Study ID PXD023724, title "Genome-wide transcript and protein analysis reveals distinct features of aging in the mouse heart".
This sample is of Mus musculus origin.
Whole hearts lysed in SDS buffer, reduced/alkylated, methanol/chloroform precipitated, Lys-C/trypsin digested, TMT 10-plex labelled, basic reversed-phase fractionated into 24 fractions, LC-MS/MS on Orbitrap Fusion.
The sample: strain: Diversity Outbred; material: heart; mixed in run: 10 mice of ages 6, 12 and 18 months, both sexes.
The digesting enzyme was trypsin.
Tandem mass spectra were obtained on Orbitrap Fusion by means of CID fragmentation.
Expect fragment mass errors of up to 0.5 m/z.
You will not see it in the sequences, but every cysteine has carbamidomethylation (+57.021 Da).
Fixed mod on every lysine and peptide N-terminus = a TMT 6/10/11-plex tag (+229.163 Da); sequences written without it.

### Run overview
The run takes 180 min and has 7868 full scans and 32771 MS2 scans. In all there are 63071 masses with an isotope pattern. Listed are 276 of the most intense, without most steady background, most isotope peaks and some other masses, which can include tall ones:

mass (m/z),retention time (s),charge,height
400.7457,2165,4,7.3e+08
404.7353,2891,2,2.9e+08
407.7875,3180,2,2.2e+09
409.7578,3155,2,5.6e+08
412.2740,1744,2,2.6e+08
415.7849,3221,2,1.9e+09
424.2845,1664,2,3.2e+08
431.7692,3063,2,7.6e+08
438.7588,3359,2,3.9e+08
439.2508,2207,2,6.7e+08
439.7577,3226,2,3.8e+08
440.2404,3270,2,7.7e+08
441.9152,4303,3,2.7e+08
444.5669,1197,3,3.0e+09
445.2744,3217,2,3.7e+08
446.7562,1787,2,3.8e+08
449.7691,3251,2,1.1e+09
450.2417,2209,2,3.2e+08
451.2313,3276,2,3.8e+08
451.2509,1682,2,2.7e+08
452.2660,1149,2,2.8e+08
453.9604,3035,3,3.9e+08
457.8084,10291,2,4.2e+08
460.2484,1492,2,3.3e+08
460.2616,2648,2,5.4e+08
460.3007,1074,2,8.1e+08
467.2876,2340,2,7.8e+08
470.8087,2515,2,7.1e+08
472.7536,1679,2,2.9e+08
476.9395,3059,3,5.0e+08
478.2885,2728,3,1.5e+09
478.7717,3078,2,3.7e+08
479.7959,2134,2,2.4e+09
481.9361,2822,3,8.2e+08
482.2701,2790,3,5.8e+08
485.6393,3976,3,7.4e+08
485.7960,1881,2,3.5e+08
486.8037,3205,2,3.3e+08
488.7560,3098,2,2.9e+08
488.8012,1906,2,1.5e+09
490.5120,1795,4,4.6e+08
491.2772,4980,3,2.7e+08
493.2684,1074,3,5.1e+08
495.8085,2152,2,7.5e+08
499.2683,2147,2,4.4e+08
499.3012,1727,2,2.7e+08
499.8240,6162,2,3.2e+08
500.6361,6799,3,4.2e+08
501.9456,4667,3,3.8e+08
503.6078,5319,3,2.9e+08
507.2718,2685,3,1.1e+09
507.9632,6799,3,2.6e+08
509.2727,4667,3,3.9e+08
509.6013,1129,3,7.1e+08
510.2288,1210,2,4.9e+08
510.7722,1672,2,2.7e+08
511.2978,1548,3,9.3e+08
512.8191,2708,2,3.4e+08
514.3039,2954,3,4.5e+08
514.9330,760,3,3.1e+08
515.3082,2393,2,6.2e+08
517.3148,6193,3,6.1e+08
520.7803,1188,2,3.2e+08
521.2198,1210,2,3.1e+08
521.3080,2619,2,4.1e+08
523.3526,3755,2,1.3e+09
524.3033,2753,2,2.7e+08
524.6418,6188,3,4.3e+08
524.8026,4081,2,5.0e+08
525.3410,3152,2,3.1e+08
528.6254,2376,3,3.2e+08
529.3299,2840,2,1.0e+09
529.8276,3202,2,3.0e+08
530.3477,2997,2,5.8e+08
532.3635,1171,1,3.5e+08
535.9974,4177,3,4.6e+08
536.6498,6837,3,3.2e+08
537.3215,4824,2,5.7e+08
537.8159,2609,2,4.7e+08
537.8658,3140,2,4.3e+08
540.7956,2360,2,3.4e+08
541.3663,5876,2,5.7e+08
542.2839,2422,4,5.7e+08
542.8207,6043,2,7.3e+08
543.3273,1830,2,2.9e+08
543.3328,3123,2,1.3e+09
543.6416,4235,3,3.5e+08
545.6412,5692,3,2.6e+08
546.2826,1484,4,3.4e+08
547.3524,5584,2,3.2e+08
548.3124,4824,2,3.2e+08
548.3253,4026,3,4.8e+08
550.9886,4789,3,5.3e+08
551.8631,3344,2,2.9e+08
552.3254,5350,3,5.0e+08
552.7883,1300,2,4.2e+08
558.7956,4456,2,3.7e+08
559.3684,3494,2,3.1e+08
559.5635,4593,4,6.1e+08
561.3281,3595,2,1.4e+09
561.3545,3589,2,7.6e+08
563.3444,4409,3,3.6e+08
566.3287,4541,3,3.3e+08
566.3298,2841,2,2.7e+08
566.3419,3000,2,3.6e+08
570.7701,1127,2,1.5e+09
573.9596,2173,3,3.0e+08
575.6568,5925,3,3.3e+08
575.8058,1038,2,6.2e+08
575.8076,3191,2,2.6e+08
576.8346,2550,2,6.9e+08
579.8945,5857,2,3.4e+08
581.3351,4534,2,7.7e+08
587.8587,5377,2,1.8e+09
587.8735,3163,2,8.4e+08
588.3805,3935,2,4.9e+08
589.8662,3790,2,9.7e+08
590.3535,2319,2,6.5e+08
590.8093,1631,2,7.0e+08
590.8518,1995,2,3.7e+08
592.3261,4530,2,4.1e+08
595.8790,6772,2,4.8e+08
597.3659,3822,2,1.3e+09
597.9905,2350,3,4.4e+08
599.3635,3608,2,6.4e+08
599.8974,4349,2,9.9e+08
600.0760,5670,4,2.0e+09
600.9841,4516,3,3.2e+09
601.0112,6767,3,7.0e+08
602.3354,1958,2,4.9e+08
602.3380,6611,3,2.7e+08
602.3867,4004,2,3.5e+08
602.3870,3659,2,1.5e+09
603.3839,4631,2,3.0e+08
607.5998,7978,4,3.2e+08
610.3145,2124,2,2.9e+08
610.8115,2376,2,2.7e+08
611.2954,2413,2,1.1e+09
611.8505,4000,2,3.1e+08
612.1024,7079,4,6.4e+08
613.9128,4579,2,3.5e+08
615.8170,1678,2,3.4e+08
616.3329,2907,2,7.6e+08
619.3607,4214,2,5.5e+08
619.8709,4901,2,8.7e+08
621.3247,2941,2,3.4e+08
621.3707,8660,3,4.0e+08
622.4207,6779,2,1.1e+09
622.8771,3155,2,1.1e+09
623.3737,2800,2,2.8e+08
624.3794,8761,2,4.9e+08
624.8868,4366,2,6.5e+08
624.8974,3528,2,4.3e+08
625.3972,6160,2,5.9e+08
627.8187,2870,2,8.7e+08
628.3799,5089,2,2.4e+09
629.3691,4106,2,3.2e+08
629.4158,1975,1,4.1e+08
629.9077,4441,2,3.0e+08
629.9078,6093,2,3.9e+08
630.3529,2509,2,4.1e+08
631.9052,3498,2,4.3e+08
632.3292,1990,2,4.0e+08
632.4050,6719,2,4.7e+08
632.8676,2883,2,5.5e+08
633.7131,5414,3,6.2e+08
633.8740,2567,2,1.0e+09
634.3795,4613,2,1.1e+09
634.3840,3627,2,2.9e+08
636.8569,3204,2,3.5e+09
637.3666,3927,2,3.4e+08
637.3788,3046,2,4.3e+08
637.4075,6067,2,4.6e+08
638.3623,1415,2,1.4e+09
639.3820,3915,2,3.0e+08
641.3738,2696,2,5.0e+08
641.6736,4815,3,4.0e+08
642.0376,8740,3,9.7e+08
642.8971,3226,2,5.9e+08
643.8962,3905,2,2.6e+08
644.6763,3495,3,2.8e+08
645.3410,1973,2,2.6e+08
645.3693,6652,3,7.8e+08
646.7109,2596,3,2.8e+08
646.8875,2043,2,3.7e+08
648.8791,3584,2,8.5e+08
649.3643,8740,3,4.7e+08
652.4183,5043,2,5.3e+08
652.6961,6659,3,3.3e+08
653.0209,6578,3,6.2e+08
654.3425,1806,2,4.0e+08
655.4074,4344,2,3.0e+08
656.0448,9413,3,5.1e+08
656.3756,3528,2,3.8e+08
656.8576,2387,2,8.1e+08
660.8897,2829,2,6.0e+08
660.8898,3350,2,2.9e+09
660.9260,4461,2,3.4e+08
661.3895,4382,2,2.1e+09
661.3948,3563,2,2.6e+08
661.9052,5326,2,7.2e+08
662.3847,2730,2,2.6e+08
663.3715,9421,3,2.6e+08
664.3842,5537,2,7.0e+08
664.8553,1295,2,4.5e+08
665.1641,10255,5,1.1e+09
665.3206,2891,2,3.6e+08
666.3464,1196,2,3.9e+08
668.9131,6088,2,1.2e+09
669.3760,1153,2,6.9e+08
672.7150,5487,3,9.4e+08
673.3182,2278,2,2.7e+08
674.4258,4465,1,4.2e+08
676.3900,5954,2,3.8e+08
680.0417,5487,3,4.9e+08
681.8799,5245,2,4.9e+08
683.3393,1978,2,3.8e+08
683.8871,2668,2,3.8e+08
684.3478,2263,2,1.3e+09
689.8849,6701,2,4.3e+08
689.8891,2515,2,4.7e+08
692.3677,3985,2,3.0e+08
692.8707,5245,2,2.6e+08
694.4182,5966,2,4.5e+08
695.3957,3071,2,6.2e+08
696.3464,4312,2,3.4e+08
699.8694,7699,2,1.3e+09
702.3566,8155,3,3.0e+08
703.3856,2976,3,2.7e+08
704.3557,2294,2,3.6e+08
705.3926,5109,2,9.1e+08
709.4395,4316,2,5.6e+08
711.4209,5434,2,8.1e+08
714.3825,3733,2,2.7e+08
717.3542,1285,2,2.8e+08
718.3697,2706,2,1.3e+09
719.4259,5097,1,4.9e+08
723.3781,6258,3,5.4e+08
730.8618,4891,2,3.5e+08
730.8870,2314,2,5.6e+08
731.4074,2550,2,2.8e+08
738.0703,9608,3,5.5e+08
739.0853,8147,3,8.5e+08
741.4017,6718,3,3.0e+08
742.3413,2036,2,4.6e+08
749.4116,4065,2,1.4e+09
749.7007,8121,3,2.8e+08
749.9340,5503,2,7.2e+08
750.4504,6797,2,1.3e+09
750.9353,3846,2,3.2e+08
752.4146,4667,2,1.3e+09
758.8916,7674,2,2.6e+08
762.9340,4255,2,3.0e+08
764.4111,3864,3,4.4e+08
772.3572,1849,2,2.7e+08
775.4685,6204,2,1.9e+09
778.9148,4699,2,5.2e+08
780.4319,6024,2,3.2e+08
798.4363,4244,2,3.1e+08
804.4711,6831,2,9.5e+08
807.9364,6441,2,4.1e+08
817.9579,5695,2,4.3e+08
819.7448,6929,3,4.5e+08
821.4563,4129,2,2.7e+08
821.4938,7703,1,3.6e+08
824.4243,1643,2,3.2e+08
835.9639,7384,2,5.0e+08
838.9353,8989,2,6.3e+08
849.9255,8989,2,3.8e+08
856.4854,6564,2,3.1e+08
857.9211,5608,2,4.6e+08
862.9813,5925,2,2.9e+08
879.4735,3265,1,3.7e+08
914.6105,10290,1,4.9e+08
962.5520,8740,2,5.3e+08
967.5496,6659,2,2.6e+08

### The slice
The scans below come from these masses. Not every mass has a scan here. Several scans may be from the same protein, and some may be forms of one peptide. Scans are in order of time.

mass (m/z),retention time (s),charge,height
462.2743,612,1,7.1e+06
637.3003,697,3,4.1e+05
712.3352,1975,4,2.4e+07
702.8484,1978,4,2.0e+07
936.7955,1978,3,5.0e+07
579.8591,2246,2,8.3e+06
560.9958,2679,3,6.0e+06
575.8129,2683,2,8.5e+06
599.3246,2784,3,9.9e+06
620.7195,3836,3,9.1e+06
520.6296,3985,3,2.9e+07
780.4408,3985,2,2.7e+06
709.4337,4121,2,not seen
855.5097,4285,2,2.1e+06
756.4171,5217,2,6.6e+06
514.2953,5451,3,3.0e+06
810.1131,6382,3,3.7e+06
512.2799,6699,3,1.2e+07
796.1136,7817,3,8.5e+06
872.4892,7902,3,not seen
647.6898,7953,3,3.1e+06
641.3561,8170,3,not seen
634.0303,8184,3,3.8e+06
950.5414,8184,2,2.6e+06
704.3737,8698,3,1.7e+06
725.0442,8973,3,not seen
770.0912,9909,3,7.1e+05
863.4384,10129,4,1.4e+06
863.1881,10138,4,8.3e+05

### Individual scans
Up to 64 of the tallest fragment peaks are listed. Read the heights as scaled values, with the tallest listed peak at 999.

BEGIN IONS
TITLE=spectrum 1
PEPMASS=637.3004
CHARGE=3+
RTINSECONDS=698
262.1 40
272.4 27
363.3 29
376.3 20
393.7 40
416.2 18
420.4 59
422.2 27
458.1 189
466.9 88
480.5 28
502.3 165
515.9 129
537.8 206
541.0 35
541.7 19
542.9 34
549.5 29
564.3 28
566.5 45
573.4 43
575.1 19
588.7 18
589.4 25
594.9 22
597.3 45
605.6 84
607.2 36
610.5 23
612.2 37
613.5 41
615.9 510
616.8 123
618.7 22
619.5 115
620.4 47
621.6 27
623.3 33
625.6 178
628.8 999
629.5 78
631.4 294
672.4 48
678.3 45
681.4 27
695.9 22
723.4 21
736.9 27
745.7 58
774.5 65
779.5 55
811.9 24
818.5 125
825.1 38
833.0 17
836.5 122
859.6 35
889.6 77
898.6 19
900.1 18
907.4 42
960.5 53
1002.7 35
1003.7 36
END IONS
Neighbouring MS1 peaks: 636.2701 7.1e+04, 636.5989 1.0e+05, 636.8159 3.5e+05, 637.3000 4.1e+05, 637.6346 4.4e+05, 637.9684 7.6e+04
What it could be:
1. GEGETASAAAGTEEGTSR: 99%
Peak annotations: 363.3 y3, 420.4 y4, 466.9 b8^2+, 502.3 b9^2+, 537.8 b10^2+, 549.5 y5, 566.5 b11^2+, 631.4 precursor-18^3+, 678.3 y6, 681.4 b13^2+, 779.5 y7, 818.5 y8-18, 836.5 y8, 960.5 y10-18, 1003.7 b9

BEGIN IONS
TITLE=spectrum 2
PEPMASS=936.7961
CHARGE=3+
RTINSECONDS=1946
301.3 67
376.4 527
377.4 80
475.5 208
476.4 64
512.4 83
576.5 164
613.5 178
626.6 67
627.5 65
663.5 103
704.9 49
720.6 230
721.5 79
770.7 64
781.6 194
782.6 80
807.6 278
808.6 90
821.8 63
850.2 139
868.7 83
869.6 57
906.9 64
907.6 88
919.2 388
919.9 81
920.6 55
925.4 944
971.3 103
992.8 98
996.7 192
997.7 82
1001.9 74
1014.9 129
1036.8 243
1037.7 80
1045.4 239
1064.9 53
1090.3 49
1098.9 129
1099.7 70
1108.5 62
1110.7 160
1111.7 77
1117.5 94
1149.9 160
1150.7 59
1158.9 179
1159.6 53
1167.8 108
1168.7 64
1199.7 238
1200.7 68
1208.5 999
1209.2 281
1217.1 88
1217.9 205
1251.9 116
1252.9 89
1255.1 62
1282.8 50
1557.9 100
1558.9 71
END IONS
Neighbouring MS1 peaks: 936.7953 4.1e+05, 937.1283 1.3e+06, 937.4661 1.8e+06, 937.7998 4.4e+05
What it could be:
1. APNTPASGANGDGSMSQTQSGSTVK: 99%
Peak annotations: 301.3 b1, 376.4 y1, 377.4 y1 M+1, 475.5 y2, 476.4 y2 M+1, 512.4 b3, 576.5 y3, 613.5 b4, 626.6 y10^2+, 663.5 y4, 720.6 y5, 721.5 y5 M+1, 770.7 b15-18^2+, 781.6 b6, 782.6 b6 M+1, 807.6 y6, 808.6 y6 M+1, 821.8 y14^2+, 850.2 y15^2+, 868.7 b7, 869.6 b7 M+1, 971.3 y18^2+, 992.8 b19-18^2+, 996.7 b9, 997.7 b9 M+1, 1014.9 y19^2+, 1036.8 y8, 1037.7 y8 M+1, 1045.4 b20^2+, 1098.9 y21^2+, 1110.7 b10, 1111.7 b10 M+1, 1117.5 b22^2+, 1158.9 b23-18^2+, 1167.8 b11 or b23^2+, 1208.5 b24-18^2+, 1217.1 b24^2+, 1251.9 y10, 1252.9 y10 M+1, 1282.8 b12, 1557.9 b15, 1558.9 b15 M+1

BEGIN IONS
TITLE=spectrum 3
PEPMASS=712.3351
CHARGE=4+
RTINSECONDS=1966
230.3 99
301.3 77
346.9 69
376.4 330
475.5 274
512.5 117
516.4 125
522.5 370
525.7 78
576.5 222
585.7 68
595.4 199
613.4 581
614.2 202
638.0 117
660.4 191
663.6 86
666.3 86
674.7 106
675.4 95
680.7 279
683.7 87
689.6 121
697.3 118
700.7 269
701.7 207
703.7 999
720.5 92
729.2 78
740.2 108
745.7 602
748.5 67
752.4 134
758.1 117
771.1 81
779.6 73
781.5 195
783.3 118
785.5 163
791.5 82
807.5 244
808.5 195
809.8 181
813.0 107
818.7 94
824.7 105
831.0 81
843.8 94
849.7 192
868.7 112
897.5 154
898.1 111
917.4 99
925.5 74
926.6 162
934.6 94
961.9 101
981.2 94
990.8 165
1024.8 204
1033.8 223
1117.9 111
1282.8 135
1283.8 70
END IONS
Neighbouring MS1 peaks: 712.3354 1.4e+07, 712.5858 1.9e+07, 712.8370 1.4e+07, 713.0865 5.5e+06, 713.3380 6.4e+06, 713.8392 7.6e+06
What it could be: no peptide assigned

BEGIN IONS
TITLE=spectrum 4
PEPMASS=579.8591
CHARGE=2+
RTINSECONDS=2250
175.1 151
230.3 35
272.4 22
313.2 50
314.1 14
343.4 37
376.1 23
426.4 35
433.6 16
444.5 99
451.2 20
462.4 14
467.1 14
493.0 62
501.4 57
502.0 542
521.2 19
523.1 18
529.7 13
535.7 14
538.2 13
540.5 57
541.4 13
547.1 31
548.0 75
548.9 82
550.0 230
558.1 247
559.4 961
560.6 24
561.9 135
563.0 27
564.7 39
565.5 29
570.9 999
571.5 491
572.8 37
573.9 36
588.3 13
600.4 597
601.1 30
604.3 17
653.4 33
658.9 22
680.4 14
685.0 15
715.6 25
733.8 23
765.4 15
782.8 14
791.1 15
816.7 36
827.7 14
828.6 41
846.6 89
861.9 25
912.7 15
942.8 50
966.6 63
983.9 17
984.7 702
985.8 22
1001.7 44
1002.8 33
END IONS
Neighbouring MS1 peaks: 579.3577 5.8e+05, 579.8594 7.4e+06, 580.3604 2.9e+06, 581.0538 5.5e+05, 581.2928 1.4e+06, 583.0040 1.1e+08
What it could be:
1. LTDVGIRR: 98%
Peak annotations: 175.1 y1, 343.4 b1, 444.5 y3 or b2, 501.4 y4, 559.4 b3, 570.9 precursor-18^2+, 600.4 y5, 816.7 y7, 828.6 b6, 966.6 b7-18, 984.7 b7, 985.8 b7 M+1

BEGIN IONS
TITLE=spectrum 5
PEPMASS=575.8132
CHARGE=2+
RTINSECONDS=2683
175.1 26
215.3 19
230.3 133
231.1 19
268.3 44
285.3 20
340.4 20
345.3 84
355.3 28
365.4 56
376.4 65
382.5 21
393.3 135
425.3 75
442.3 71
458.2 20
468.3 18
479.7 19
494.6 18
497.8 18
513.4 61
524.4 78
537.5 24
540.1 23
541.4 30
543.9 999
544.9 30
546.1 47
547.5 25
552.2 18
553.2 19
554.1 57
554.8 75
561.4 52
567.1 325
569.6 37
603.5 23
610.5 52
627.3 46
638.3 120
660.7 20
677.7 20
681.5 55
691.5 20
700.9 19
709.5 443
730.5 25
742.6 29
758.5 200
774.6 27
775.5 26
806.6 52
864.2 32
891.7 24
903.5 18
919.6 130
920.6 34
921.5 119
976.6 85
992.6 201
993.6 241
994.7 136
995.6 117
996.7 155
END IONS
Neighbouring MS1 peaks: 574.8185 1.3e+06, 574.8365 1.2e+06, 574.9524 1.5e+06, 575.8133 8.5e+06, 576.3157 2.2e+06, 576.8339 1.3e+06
What it could be:
1. YMNAPLGR: 99%
Peak annotations: 175.1 y1, 345.3 y3, 365.4 a1, 393.3 b1, 425.3 y4-17, 442.3 y4, 513.4 y5, 524.4 b2, 567.1 precursor-18^2+, 627.3 y6, 638.3 b3, 709.5 b4, 758.5 y7, 806.6 b5, 919.6 b6, 920.6 b6 M+1, 976.6 b7

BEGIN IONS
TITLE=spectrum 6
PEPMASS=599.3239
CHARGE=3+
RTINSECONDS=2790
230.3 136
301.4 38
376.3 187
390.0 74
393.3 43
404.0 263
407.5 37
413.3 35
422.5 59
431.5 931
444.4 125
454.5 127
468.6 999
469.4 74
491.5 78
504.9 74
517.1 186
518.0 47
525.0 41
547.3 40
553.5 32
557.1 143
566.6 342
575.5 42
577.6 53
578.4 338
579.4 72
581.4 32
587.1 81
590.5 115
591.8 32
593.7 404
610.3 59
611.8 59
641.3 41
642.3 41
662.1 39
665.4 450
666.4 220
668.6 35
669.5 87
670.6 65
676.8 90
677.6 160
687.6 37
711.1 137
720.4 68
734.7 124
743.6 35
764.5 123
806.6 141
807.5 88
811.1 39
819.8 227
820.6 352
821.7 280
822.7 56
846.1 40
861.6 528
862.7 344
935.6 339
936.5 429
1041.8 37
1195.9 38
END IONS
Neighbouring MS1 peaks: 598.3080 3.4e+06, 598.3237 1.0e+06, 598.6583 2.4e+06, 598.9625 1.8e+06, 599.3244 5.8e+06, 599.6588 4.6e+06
What it could be:
1. LYYHEPVSSDK: 99%
Peak annotations: 376.3 y1, 404.0 b4^2+, 431.5 y6^2+, 468.6 b5^2+, 491.5 y2, 517.1 b6^2+, 566.6 b7^2+, 578.4 y3, 579.4 y3 M+1, 593.7 precursor-18^3+, 665.4 y4, 666.4 y4 M+1, 669.5 b3, 711.1 b10^2+, 764.5 y5, 806.6 b4, 807.5 b4 M+1, 861.6 y6, 862.7 y6 M+1, 935.6 b5

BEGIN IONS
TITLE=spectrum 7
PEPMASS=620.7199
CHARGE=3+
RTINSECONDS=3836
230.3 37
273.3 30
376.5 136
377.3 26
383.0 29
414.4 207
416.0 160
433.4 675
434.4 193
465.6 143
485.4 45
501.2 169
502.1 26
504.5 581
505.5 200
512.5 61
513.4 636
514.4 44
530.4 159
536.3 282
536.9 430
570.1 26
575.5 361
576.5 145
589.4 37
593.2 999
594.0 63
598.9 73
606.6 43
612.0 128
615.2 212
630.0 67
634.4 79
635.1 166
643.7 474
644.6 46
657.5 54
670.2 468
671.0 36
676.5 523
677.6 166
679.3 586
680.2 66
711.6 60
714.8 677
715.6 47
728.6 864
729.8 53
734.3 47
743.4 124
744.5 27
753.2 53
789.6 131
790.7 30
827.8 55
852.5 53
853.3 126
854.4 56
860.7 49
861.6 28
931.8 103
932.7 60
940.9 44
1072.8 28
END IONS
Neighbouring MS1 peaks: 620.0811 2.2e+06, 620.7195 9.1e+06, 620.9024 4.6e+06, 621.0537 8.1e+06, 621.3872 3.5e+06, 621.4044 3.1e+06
What it could be:
1. KNEVAALTAAGK: 99%
Peak annotations: 376.5 y1, 377.3 y1 M+1, 416.0 b3^2+, 433.4 y2, 434.4 y2 M+1, 465.6 b4^2+, 501.2 b5^2+, 504.5 y3, 505.5 y3 M+1, 536.3 b6^2+, 575.5 y4, 576.5 y4 M+1, 593.2 b7^2+, 643.7 b8^2+, 670.2 b9-18^2+, 676.5 y5, 677.6 y5 M+1, 679.3 b9^2+, 714.8 b10^2+, 743.4 b11^2+, 789.6 y6, 790.7 y6 M+1, 860.7 y7, 861.6 y7 M+1, 931.8 y8, 932.7 y8 M+1

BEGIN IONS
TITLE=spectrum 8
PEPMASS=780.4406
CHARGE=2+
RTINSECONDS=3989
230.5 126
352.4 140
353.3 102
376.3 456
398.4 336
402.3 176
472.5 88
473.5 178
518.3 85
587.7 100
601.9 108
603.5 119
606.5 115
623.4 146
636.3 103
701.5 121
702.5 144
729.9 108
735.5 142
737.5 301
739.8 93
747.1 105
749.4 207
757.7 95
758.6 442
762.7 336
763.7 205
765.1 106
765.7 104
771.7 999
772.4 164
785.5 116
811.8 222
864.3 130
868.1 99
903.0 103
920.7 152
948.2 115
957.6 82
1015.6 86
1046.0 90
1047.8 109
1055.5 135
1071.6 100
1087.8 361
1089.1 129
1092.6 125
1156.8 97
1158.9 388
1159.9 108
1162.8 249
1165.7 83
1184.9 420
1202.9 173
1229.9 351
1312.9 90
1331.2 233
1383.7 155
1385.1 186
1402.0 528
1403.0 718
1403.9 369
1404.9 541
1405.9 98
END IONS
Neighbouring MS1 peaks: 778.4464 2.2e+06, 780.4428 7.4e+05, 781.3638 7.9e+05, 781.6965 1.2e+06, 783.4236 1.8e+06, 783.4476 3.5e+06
What it could be:
1. TAAYVNAIEK with a sodium ion in place of a proton (+21.982 Da); the site is not settled: 90%
Peak annotations: 376.3 y1, 402.3 b2, 473.5 b3, 623.4 y3-17, 636.3 b4, 735.5 b5, 771.7 precursor-18^2+, 920.7 b7, 1087.8 y7, 1158.9 y8, 1159.9 y8 M+1, 1184.9 b9, 1229.9 y9

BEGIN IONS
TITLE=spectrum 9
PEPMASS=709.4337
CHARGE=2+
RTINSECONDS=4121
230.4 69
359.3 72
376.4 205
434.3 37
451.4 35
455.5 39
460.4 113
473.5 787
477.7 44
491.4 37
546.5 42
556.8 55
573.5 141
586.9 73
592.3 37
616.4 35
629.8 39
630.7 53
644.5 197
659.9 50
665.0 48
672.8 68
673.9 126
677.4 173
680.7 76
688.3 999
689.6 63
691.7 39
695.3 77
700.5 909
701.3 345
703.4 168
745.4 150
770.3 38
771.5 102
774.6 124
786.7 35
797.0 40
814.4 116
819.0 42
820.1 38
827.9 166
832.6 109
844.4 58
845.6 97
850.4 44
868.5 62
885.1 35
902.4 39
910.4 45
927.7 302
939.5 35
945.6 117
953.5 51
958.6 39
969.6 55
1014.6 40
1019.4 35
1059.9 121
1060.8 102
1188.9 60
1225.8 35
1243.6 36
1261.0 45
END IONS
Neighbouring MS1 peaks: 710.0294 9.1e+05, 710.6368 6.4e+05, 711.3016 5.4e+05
What it could be:
1. ETLATSIPK: 99%
Peak annotations: 359.3 b1, 376.4 y1, 455.5 y2-18, 460.4 b2, 473.5 y2, 573.5 b3, 644.5 b4, 700.5 precursor-18^2+, 774.6 y5, 832.6 b6, 845.6 y6, 927.7 b7-18, 945.6 b7, 1059.9 y8, 1060.8 y8 M+1

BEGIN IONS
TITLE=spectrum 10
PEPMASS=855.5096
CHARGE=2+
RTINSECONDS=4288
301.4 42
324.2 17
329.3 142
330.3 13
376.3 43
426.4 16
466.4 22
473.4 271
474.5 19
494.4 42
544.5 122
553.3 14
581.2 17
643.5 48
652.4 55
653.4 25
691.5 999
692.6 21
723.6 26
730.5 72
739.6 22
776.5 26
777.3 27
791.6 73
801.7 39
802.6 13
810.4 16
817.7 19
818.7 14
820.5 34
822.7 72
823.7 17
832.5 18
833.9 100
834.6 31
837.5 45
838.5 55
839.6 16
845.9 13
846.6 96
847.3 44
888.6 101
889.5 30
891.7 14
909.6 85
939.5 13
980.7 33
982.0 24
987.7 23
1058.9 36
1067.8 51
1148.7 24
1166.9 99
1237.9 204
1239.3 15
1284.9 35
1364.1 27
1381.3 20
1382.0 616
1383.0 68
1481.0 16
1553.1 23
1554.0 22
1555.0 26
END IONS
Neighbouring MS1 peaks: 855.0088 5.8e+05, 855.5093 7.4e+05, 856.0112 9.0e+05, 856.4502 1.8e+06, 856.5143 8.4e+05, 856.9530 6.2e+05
What it could be:
1. VPPEAVSASVAPK: 99%
Peak annotations: 301.4 a1, 329.3 b1, 376.3 y1, 426.4 b2, 473.4 y2, 474.5 y2 M+1, 494.4 y8^2+, 544.5 y3, 643.5 y4, 652.4 b4, 653.4 b4 M+1, 691.5 y12^2+, 723.6 b5, 730.5 y5, 801.7 y6, 802.6 y6 M+1, 822.7 b6, 823.7 b6 M+1, 846.6 precursor-18^2+, 888.6 y7, 889.5 y7 M+1, 909.6 b7, 980.7 b8, 987.7 y8, 1058.9 y9, 1067.8 b9, 1148.7 b10-18, 1166.9 b10, 1237.9 b11, 1284.9 y11, 1382.0 y12, 1383.0 y12 M+1

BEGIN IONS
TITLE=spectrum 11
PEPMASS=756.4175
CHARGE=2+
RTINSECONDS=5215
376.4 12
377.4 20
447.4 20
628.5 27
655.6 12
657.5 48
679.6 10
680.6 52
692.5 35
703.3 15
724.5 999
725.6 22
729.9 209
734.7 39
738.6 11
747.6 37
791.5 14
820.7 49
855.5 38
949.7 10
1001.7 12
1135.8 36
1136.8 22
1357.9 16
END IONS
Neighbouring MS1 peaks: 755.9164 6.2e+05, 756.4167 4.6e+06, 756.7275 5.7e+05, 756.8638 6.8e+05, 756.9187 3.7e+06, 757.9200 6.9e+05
What it could be:
1. M(+15.99)WEYPIAK: 90%
Peak annotations: 376.4 y1, 377.4 b1, 447.4 y2, 657.5 y4, 692.5 b3, 747.6 precursor-18^2+, 820.7 y5, 855.5 b4, 949.7 y6, 1135.8 y7, 1136.8 b7

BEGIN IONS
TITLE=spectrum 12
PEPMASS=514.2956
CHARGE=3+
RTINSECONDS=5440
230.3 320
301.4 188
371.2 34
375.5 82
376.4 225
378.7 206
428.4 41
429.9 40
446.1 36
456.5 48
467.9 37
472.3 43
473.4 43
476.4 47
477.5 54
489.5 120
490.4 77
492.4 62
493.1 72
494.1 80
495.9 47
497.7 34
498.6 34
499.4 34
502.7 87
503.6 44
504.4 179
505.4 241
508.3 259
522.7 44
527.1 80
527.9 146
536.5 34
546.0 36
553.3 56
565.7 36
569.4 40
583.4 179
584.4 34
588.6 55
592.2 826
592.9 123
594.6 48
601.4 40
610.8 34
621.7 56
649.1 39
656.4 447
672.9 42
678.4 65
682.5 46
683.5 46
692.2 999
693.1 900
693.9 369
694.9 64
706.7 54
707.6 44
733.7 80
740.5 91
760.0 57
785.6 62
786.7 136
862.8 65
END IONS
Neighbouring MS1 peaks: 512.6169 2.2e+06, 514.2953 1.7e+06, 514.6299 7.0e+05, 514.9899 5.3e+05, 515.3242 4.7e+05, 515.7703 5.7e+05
What it could be:
1. EVMIVGVGEK with a sodium ion in place of a proton (+21.982 Da); the site is not settled: 90%
Peak annotations: 376.4 y1, 527.1 y2, 592.2 y9^2+, 683.5 y4, 740.5 y5

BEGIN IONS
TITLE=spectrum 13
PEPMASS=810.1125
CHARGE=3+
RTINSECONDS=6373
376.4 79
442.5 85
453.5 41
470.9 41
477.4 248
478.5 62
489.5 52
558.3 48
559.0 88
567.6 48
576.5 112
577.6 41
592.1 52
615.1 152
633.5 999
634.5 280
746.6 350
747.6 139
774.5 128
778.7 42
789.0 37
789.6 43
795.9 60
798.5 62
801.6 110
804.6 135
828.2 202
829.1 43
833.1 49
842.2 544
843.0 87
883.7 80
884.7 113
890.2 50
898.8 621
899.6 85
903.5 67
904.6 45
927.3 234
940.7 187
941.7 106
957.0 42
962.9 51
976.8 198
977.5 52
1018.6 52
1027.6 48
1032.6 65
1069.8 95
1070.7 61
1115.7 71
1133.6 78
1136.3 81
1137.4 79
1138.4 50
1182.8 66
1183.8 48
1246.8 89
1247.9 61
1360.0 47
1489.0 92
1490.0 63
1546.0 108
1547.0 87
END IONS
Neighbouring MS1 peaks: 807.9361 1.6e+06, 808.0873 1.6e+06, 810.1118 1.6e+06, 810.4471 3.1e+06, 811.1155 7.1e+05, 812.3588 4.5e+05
What it could be:
1. TGETGVEETILEGHLGVTK: 99%
Peak annotations: 376.4 y1, 442.5 y6^2+, 470.9 y7^2+, 477.4 y2, 478.5 y2 M+1, 489.5 a3, 567.6 b9^2+, 576.5 y3, 577.6 y3 M+1, 592.1 y9^2+, 615.1 b10-18^2+, 633.5 y4, 634.5 y4 M+1, 746.6 y5, 747.6 y5 M+1, 774.5 b6, 804.6 precursor-18^3+, 828.2 y13^2+, 833.1 b14-18^2+, 842.2 b14^2+, 883.7 y6, 898.8 b15^2+, 903.5 b7, 904.6 b7 M+1, 927.3 b16^2+, 940.7 y7, 941.7 y7 M+1, 976.8 b17^2+, 1032.6 b8, 1069.8 y8, 1070.7 y8 M+1, 1115.7 b9-18, 1133.6 b9, 1182.8 y9, 1183.8 y9 M+1, 1246.8 b10, 1247.9 b10 M+1, 1489.0 b12, 1490.0 b12 M+1, 1546.0 b13, 1547.0 b13 M+1

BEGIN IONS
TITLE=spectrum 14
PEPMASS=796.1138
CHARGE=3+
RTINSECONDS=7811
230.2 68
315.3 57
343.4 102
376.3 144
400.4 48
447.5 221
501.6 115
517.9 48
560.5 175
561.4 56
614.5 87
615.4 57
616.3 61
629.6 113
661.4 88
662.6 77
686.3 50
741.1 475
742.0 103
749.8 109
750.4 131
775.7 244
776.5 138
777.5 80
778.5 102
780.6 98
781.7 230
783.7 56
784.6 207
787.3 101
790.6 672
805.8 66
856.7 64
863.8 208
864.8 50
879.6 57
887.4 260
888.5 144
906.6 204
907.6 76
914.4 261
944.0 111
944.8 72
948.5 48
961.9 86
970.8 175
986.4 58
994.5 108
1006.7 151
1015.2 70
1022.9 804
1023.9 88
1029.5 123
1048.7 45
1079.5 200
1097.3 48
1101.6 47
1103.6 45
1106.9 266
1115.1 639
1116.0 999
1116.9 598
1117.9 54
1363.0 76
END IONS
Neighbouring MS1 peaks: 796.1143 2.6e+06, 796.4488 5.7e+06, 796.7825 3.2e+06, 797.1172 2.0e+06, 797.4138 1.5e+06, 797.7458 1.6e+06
What it could be: unidentified

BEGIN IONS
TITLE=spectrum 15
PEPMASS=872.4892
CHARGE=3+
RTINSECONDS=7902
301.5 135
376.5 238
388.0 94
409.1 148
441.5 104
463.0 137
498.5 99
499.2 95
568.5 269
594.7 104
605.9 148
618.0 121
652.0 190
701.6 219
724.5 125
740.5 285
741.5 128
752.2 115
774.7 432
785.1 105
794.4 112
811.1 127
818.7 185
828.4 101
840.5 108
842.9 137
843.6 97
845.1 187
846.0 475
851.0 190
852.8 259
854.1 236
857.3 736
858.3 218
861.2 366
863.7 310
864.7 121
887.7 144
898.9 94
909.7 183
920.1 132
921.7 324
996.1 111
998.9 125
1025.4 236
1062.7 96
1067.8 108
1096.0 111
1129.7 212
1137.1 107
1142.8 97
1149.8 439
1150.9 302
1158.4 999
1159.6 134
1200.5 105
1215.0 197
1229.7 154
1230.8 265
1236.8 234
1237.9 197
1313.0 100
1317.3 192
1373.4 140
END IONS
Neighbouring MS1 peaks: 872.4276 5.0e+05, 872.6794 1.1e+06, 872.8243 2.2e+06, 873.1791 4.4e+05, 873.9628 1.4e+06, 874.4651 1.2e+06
What it could be: no reliable match

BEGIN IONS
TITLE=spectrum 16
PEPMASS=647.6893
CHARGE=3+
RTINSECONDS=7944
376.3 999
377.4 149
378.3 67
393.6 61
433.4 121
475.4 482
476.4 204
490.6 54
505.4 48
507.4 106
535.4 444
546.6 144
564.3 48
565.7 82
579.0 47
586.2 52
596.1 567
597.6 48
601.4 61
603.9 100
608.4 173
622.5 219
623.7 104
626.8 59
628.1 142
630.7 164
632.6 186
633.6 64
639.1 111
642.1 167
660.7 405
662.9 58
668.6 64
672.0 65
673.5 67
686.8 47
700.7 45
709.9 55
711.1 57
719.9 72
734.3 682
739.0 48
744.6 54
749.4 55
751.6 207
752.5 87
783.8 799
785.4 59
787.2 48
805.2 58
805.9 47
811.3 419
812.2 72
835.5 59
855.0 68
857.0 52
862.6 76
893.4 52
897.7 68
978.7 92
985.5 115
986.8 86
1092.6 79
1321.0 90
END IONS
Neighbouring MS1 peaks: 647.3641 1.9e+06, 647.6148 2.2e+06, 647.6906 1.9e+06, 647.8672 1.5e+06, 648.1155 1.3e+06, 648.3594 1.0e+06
What it could be:
1. PYTEEELVEFVK: 99%
Peak annotations: 376.3 y1, 377.4 y1 M+1, 475.4 y2, 476.4 y2 M+1, 546.6 b7^2+, 596.1 b8^2+, 622.5 y3, 623.7 y3 M+1, 642.1 precursor-18^3+, 660.7 b9^2+, 734.3 b10^2+, 751.6 y4, 752.5 y4 M+1, 783.8 b11^2+, 978.7 b6, 1092.6 y7

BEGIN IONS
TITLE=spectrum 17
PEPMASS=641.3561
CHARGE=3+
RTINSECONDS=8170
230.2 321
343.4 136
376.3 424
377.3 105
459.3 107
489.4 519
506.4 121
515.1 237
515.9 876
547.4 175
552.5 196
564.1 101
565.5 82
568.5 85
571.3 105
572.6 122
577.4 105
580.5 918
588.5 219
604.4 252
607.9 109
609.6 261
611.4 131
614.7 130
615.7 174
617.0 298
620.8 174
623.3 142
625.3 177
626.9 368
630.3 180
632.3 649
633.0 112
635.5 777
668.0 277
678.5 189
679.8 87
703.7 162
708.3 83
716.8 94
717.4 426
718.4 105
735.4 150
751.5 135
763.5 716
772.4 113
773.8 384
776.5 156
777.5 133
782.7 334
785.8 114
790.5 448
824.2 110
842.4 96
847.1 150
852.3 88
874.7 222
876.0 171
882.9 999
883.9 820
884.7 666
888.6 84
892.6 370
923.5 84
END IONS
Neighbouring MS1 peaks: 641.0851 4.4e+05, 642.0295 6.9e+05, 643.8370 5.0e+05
What it could be: unidentified

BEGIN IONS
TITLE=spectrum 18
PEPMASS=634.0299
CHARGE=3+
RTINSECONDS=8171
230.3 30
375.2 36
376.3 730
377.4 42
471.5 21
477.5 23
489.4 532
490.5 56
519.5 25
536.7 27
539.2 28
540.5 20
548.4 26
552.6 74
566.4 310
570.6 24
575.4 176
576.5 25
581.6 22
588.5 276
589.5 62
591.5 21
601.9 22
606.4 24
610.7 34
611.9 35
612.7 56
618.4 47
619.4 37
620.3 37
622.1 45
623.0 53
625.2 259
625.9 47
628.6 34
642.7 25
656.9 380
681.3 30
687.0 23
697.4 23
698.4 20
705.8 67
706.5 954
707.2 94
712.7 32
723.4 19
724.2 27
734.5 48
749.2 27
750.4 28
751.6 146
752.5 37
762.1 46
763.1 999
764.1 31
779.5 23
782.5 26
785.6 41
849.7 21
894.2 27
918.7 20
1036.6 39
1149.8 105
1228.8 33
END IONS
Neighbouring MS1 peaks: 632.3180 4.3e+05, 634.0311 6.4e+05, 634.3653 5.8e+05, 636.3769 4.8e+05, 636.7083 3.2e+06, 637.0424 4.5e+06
What it could be:
1. LGFSEEGSLYVLK: 98%
Peak annotations: 376.3 y1, 377.4 y1 M+1, 489.4 y2, 490.5 y2 M+1, 566.4 b9-18^2+, 575.4 b9^2+, 588.5 y3, 589.5 y3 M+1, 625.2 y9-18^2+, 656.9 b10^2+, 706.5 b11^2+, 751.6 y4, 752.5 y4 M+1, 763.1 b12^2+, 779.5 y12^2+, 1036.6 b8, 1149.8 b9

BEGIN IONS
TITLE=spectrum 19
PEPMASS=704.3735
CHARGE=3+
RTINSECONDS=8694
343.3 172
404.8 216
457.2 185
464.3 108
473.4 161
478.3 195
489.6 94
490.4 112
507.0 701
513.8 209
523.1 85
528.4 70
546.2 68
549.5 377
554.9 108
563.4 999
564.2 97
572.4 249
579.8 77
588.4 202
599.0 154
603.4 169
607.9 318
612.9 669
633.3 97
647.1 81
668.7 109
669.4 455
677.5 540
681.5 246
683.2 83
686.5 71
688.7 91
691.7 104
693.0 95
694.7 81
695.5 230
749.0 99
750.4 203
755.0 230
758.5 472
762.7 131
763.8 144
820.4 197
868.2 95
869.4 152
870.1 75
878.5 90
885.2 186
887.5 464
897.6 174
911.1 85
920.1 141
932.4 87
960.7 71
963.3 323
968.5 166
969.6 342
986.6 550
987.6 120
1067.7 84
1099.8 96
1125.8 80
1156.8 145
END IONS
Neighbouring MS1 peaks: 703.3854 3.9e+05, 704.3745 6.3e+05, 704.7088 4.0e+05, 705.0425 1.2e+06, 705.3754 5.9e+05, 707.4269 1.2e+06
What it could be:
1. VNGSEQTVVAFFIM(+15.99)PAR: 90%
Peak annotations: 343.3 y3, 490.4 y4, 523.1 b8^2+, 563.4 b9-18^2+, 572.4 b9^2+, 599.0 b10-18^2+, 603.4 y5, 607.9 b10^2+, 681.5 b11^2+, 750.4 y6, 755.0 b12^2+, 885.2 b14^2+, 897.6 y7, 968.5 y8, 1067.7 y9

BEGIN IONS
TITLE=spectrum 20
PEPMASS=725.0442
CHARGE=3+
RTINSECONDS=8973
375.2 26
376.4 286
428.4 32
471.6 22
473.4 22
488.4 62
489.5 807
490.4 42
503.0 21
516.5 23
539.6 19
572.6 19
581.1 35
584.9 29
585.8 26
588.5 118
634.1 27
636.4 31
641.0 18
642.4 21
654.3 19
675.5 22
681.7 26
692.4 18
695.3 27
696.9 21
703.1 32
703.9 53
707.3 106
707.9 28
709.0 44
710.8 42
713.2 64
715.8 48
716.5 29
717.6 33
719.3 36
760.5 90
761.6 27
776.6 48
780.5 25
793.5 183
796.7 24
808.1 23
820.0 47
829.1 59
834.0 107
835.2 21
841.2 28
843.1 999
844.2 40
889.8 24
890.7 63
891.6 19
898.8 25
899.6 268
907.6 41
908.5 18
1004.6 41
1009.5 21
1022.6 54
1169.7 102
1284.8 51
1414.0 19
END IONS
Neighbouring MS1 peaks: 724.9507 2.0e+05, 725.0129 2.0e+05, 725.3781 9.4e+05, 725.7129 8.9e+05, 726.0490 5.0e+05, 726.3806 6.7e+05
What it could be:
1. VVSNFMDFDEN(+0.98)GVLK: 95%
Peak annotations: 376.4 y1, 428.4 b2, 489.5 y2, 490.4 y2 M+1, 588.5 y3, 707.3 b10^2+, 760.5 y5, 761.6 y5 M+1, 776.6 b5, 793.5 b12^2+, 834.0 b13-18^2+, 843.1 b13^2+, 899.6 b14^2+, 907.6 b6, 908.5 b6 M+1, 1022.6 b7, 1169.7 b8, 1284.8 b9

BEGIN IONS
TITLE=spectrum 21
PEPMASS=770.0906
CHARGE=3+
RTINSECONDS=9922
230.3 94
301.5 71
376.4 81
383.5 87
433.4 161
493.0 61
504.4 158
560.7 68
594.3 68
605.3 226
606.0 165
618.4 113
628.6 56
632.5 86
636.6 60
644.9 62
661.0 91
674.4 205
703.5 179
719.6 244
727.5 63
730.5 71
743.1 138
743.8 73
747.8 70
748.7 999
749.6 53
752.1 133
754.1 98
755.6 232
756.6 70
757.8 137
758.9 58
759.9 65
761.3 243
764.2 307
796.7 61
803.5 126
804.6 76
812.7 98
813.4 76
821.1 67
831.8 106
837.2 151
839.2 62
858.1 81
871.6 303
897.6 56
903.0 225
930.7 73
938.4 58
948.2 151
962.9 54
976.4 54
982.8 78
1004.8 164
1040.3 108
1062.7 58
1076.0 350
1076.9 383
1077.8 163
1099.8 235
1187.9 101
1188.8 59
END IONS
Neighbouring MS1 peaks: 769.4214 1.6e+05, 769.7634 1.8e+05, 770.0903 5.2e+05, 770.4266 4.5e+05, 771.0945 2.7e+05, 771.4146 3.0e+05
What it could be: none found

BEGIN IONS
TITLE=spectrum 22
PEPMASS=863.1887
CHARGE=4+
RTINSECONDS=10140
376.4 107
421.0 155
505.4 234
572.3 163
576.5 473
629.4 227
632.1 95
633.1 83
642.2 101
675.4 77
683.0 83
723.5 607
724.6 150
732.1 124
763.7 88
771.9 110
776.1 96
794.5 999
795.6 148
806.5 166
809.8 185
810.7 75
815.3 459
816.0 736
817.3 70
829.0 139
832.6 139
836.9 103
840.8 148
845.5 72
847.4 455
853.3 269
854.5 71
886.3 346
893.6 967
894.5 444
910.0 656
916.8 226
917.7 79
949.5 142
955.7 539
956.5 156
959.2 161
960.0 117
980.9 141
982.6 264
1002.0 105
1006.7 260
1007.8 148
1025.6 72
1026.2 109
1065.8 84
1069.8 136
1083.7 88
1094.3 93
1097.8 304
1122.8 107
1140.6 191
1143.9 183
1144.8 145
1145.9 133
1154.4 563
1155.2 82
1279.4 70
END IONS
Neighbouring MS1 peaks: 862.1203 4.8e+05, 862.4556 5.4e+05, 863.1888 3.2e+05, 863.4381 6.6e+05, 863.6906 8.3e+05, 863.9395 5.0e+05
What it could be:
1. LRPEDM(+15.99)FETWEDDLNGIHIVAFAEK: 99%
Peak annotations: 376.4 y1, 421.0 b5^2+, 505.4 y2, 576.5 y3, 683.0 b9^2+, 723.5 y4, 724.6 y4 M+1, 776.1 b10^2+, 794.5 y5, 795.6 y5 M+1, 886.3 y14^2+, 893.6 y6, 894.5 y6 M+1, 910.0 b21^3+, 955.7 b13^2+, 959.2 b22^3+, 1006.7 y7, 1007.8 y7 M+1, 1025.6 b24^3+, 1094.3 y17^2+, 1097.8 b16^2+, 1143.9 y8, 1144.8 y8 M+1, 1154.4 b17^2+, 1279.4 b19^2+

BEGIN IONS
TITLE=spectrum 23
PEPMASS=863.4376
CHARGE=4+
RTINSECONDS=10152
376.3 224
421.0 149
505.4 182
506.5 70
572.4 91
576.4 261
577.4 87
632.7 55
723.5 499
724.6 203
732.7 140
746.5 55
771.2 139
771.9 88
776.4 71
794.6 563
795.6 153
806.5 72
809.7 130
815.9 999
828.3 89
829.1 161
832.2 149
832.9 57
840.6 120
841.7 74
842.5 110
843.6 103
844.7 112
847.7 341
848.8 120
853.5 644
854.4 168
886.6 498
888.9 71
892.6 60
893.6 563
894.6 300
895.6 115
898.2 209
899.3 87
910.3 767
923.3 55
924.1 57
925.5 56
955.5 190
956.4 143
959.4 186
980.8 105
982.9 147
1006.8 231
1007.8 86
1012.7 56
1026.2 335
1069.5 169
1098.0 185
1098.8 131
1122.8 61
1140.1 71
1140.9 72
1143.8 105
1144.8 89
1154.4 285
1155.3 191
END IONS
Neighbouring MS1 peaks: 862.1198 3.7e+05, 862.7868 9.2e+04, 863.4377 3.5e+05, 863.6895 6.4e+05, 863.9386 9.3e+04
Compared with scan 22, the neutral mass is about 1.00 Da heavier. The peaks in common include that scan's y2, y3, y4, y5, y6, y7, y8 and y14^2+.
What it could be:
1. LRPEDM(+15.99)FETWEDDLN(+0.98)GIHIVAFAEK: 60%
Peak annotations: 376.3 y1, 421.0 b5^2+, 505.4 y2, 506.5 y2 M+1, 576.4 y3, 577.4 y3 M+1, 632.7 b8^2+, 723.5 y4, 724.6 y4 M+1, 794.6 y5, 795.6 y5 M+1, 815.9 b18^3+, 829.1 y13^2+, 840.6 b5, 841.7 b5 M+1, 853.5 b19^3+, 886.6 y14^2+, 888.9 b12-18^2+, 893.6 y6, 894.6 y6 M+1, 898.2 b12^2+, 910.3 b21^3+, 955.5 b13^2+, 1006.8 y7, 1007.8 y7 M+1, 1026.2 b24^3+, 1069.5 b15^2+, 1098.0 b16^2+, 1143.8 y8, 1144.8 y8 M+1

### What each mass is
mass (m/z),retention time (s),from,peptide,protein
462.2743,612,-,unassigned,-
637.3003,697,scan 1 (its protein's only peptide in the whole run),GEGETASAAAGTEEGTSR,Ogfod1 (rests on one peptide)
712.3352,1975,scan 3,unassigned,-
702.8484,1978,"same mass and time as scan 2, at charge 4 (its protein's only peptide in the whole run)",APNTPASGANGDGSMSQTQSGSTVK,"Protease 1 (P15636) of Achromobacter lyticus, a contaminant (rests on one peptide)"
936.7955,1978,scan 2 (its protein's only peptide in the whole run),APNTPASGANGDGSMSQTQSGSTVK,"Protease 1 (P15636) of Achromobacter lyticus, a contaminant (rests on one peptide)"
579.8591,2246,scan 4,LTDVGIRR,Acadl
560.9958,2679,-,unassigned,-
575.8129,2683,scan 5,YMNAPLGR,Ucp3
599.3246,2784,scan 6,LYYHEPVSSDK,Casq2
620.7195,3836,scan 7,KNEVAALTAAGK,Atp5f1c
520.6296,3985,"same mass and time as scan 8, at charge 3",TAAYVNAIEK + a sodium ion in place of a proton (+21.982 Da) (site open),Glud1
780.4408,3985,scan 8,TAAYVNAIEK with a sodium ion in place of a proton (+21.982 Da) (unlocalised),Glud1
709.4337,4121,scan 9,ETLATSIPK,Naca
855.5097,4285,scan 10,VPPEAVSASVAPK,Naca
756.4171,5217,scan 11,M(+15.99)WEYPIAK,Acadl
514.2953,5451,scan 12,"EVMIVGVGEK plus a sodium ion in place of a proton (+21.982 Da), site not determined",Atp5f1c
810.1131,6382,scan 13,TGETGVEETILEGHLGVTK,Usp9x
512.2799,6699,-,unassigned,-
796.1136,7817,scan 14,unassigned,-
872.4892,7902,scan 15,unassigned,-
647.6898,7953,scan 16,PYTEEELVEFVK,Casq2
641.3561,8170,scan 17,unassigned,-
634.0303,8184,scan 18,LGFSEEGSLYVLK,Casq2
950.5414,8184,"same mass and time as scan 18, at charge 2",LGFSEEGSLYVLK,Casq2
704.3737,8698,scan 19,VNGSEQTVVAFFIM(+15.99)PAR,Gys1
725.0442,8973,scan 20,VVSNFMDFDEN(+0.98)GVLK,Nt5c3a
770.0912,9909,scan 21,unassigned,-
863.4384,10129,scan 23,LRPEDM(+15.99)FETWEDDLN(+0.98)GIHIVAFAEK (uncertain),"Casq2, if the peptide is right"
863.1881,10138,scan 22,LRPEDM(+15.99)FETWEDDLNGIHIVAFAEK,Casq2

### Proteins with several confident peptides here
- Scans 4 and 11: 2 peptides of Long-chain specific acyl-CoA dehydrogenase, mitochondrial (Acadl, P51174). These scans cover residues 44-51 and 393-400 of its 430 residues.
- Scans 6, 16, 18 and 22: 4 peptides of Calsequestrin-2 (Casq2, O09161). These scans cover residues 54-64, 106-118, 231-242 and 252-276 of its 415 residues. Scan 23 may belong here too.
- Scans 7 and 12: 2 peptides of ATP synthase F(1) complex subunit gamma, mitochondrial (Atp5f1c, Q91VR2). These scans cover residues 115-136 of its 298 residues.
- Scans 9 and 10: 2 peptides of Nascent polypeptide-associated complex subunit alpha, muscle-specific form (Naca, P70670). These scans cover residues 885-893 and 1890-1902 of its 2187 residues.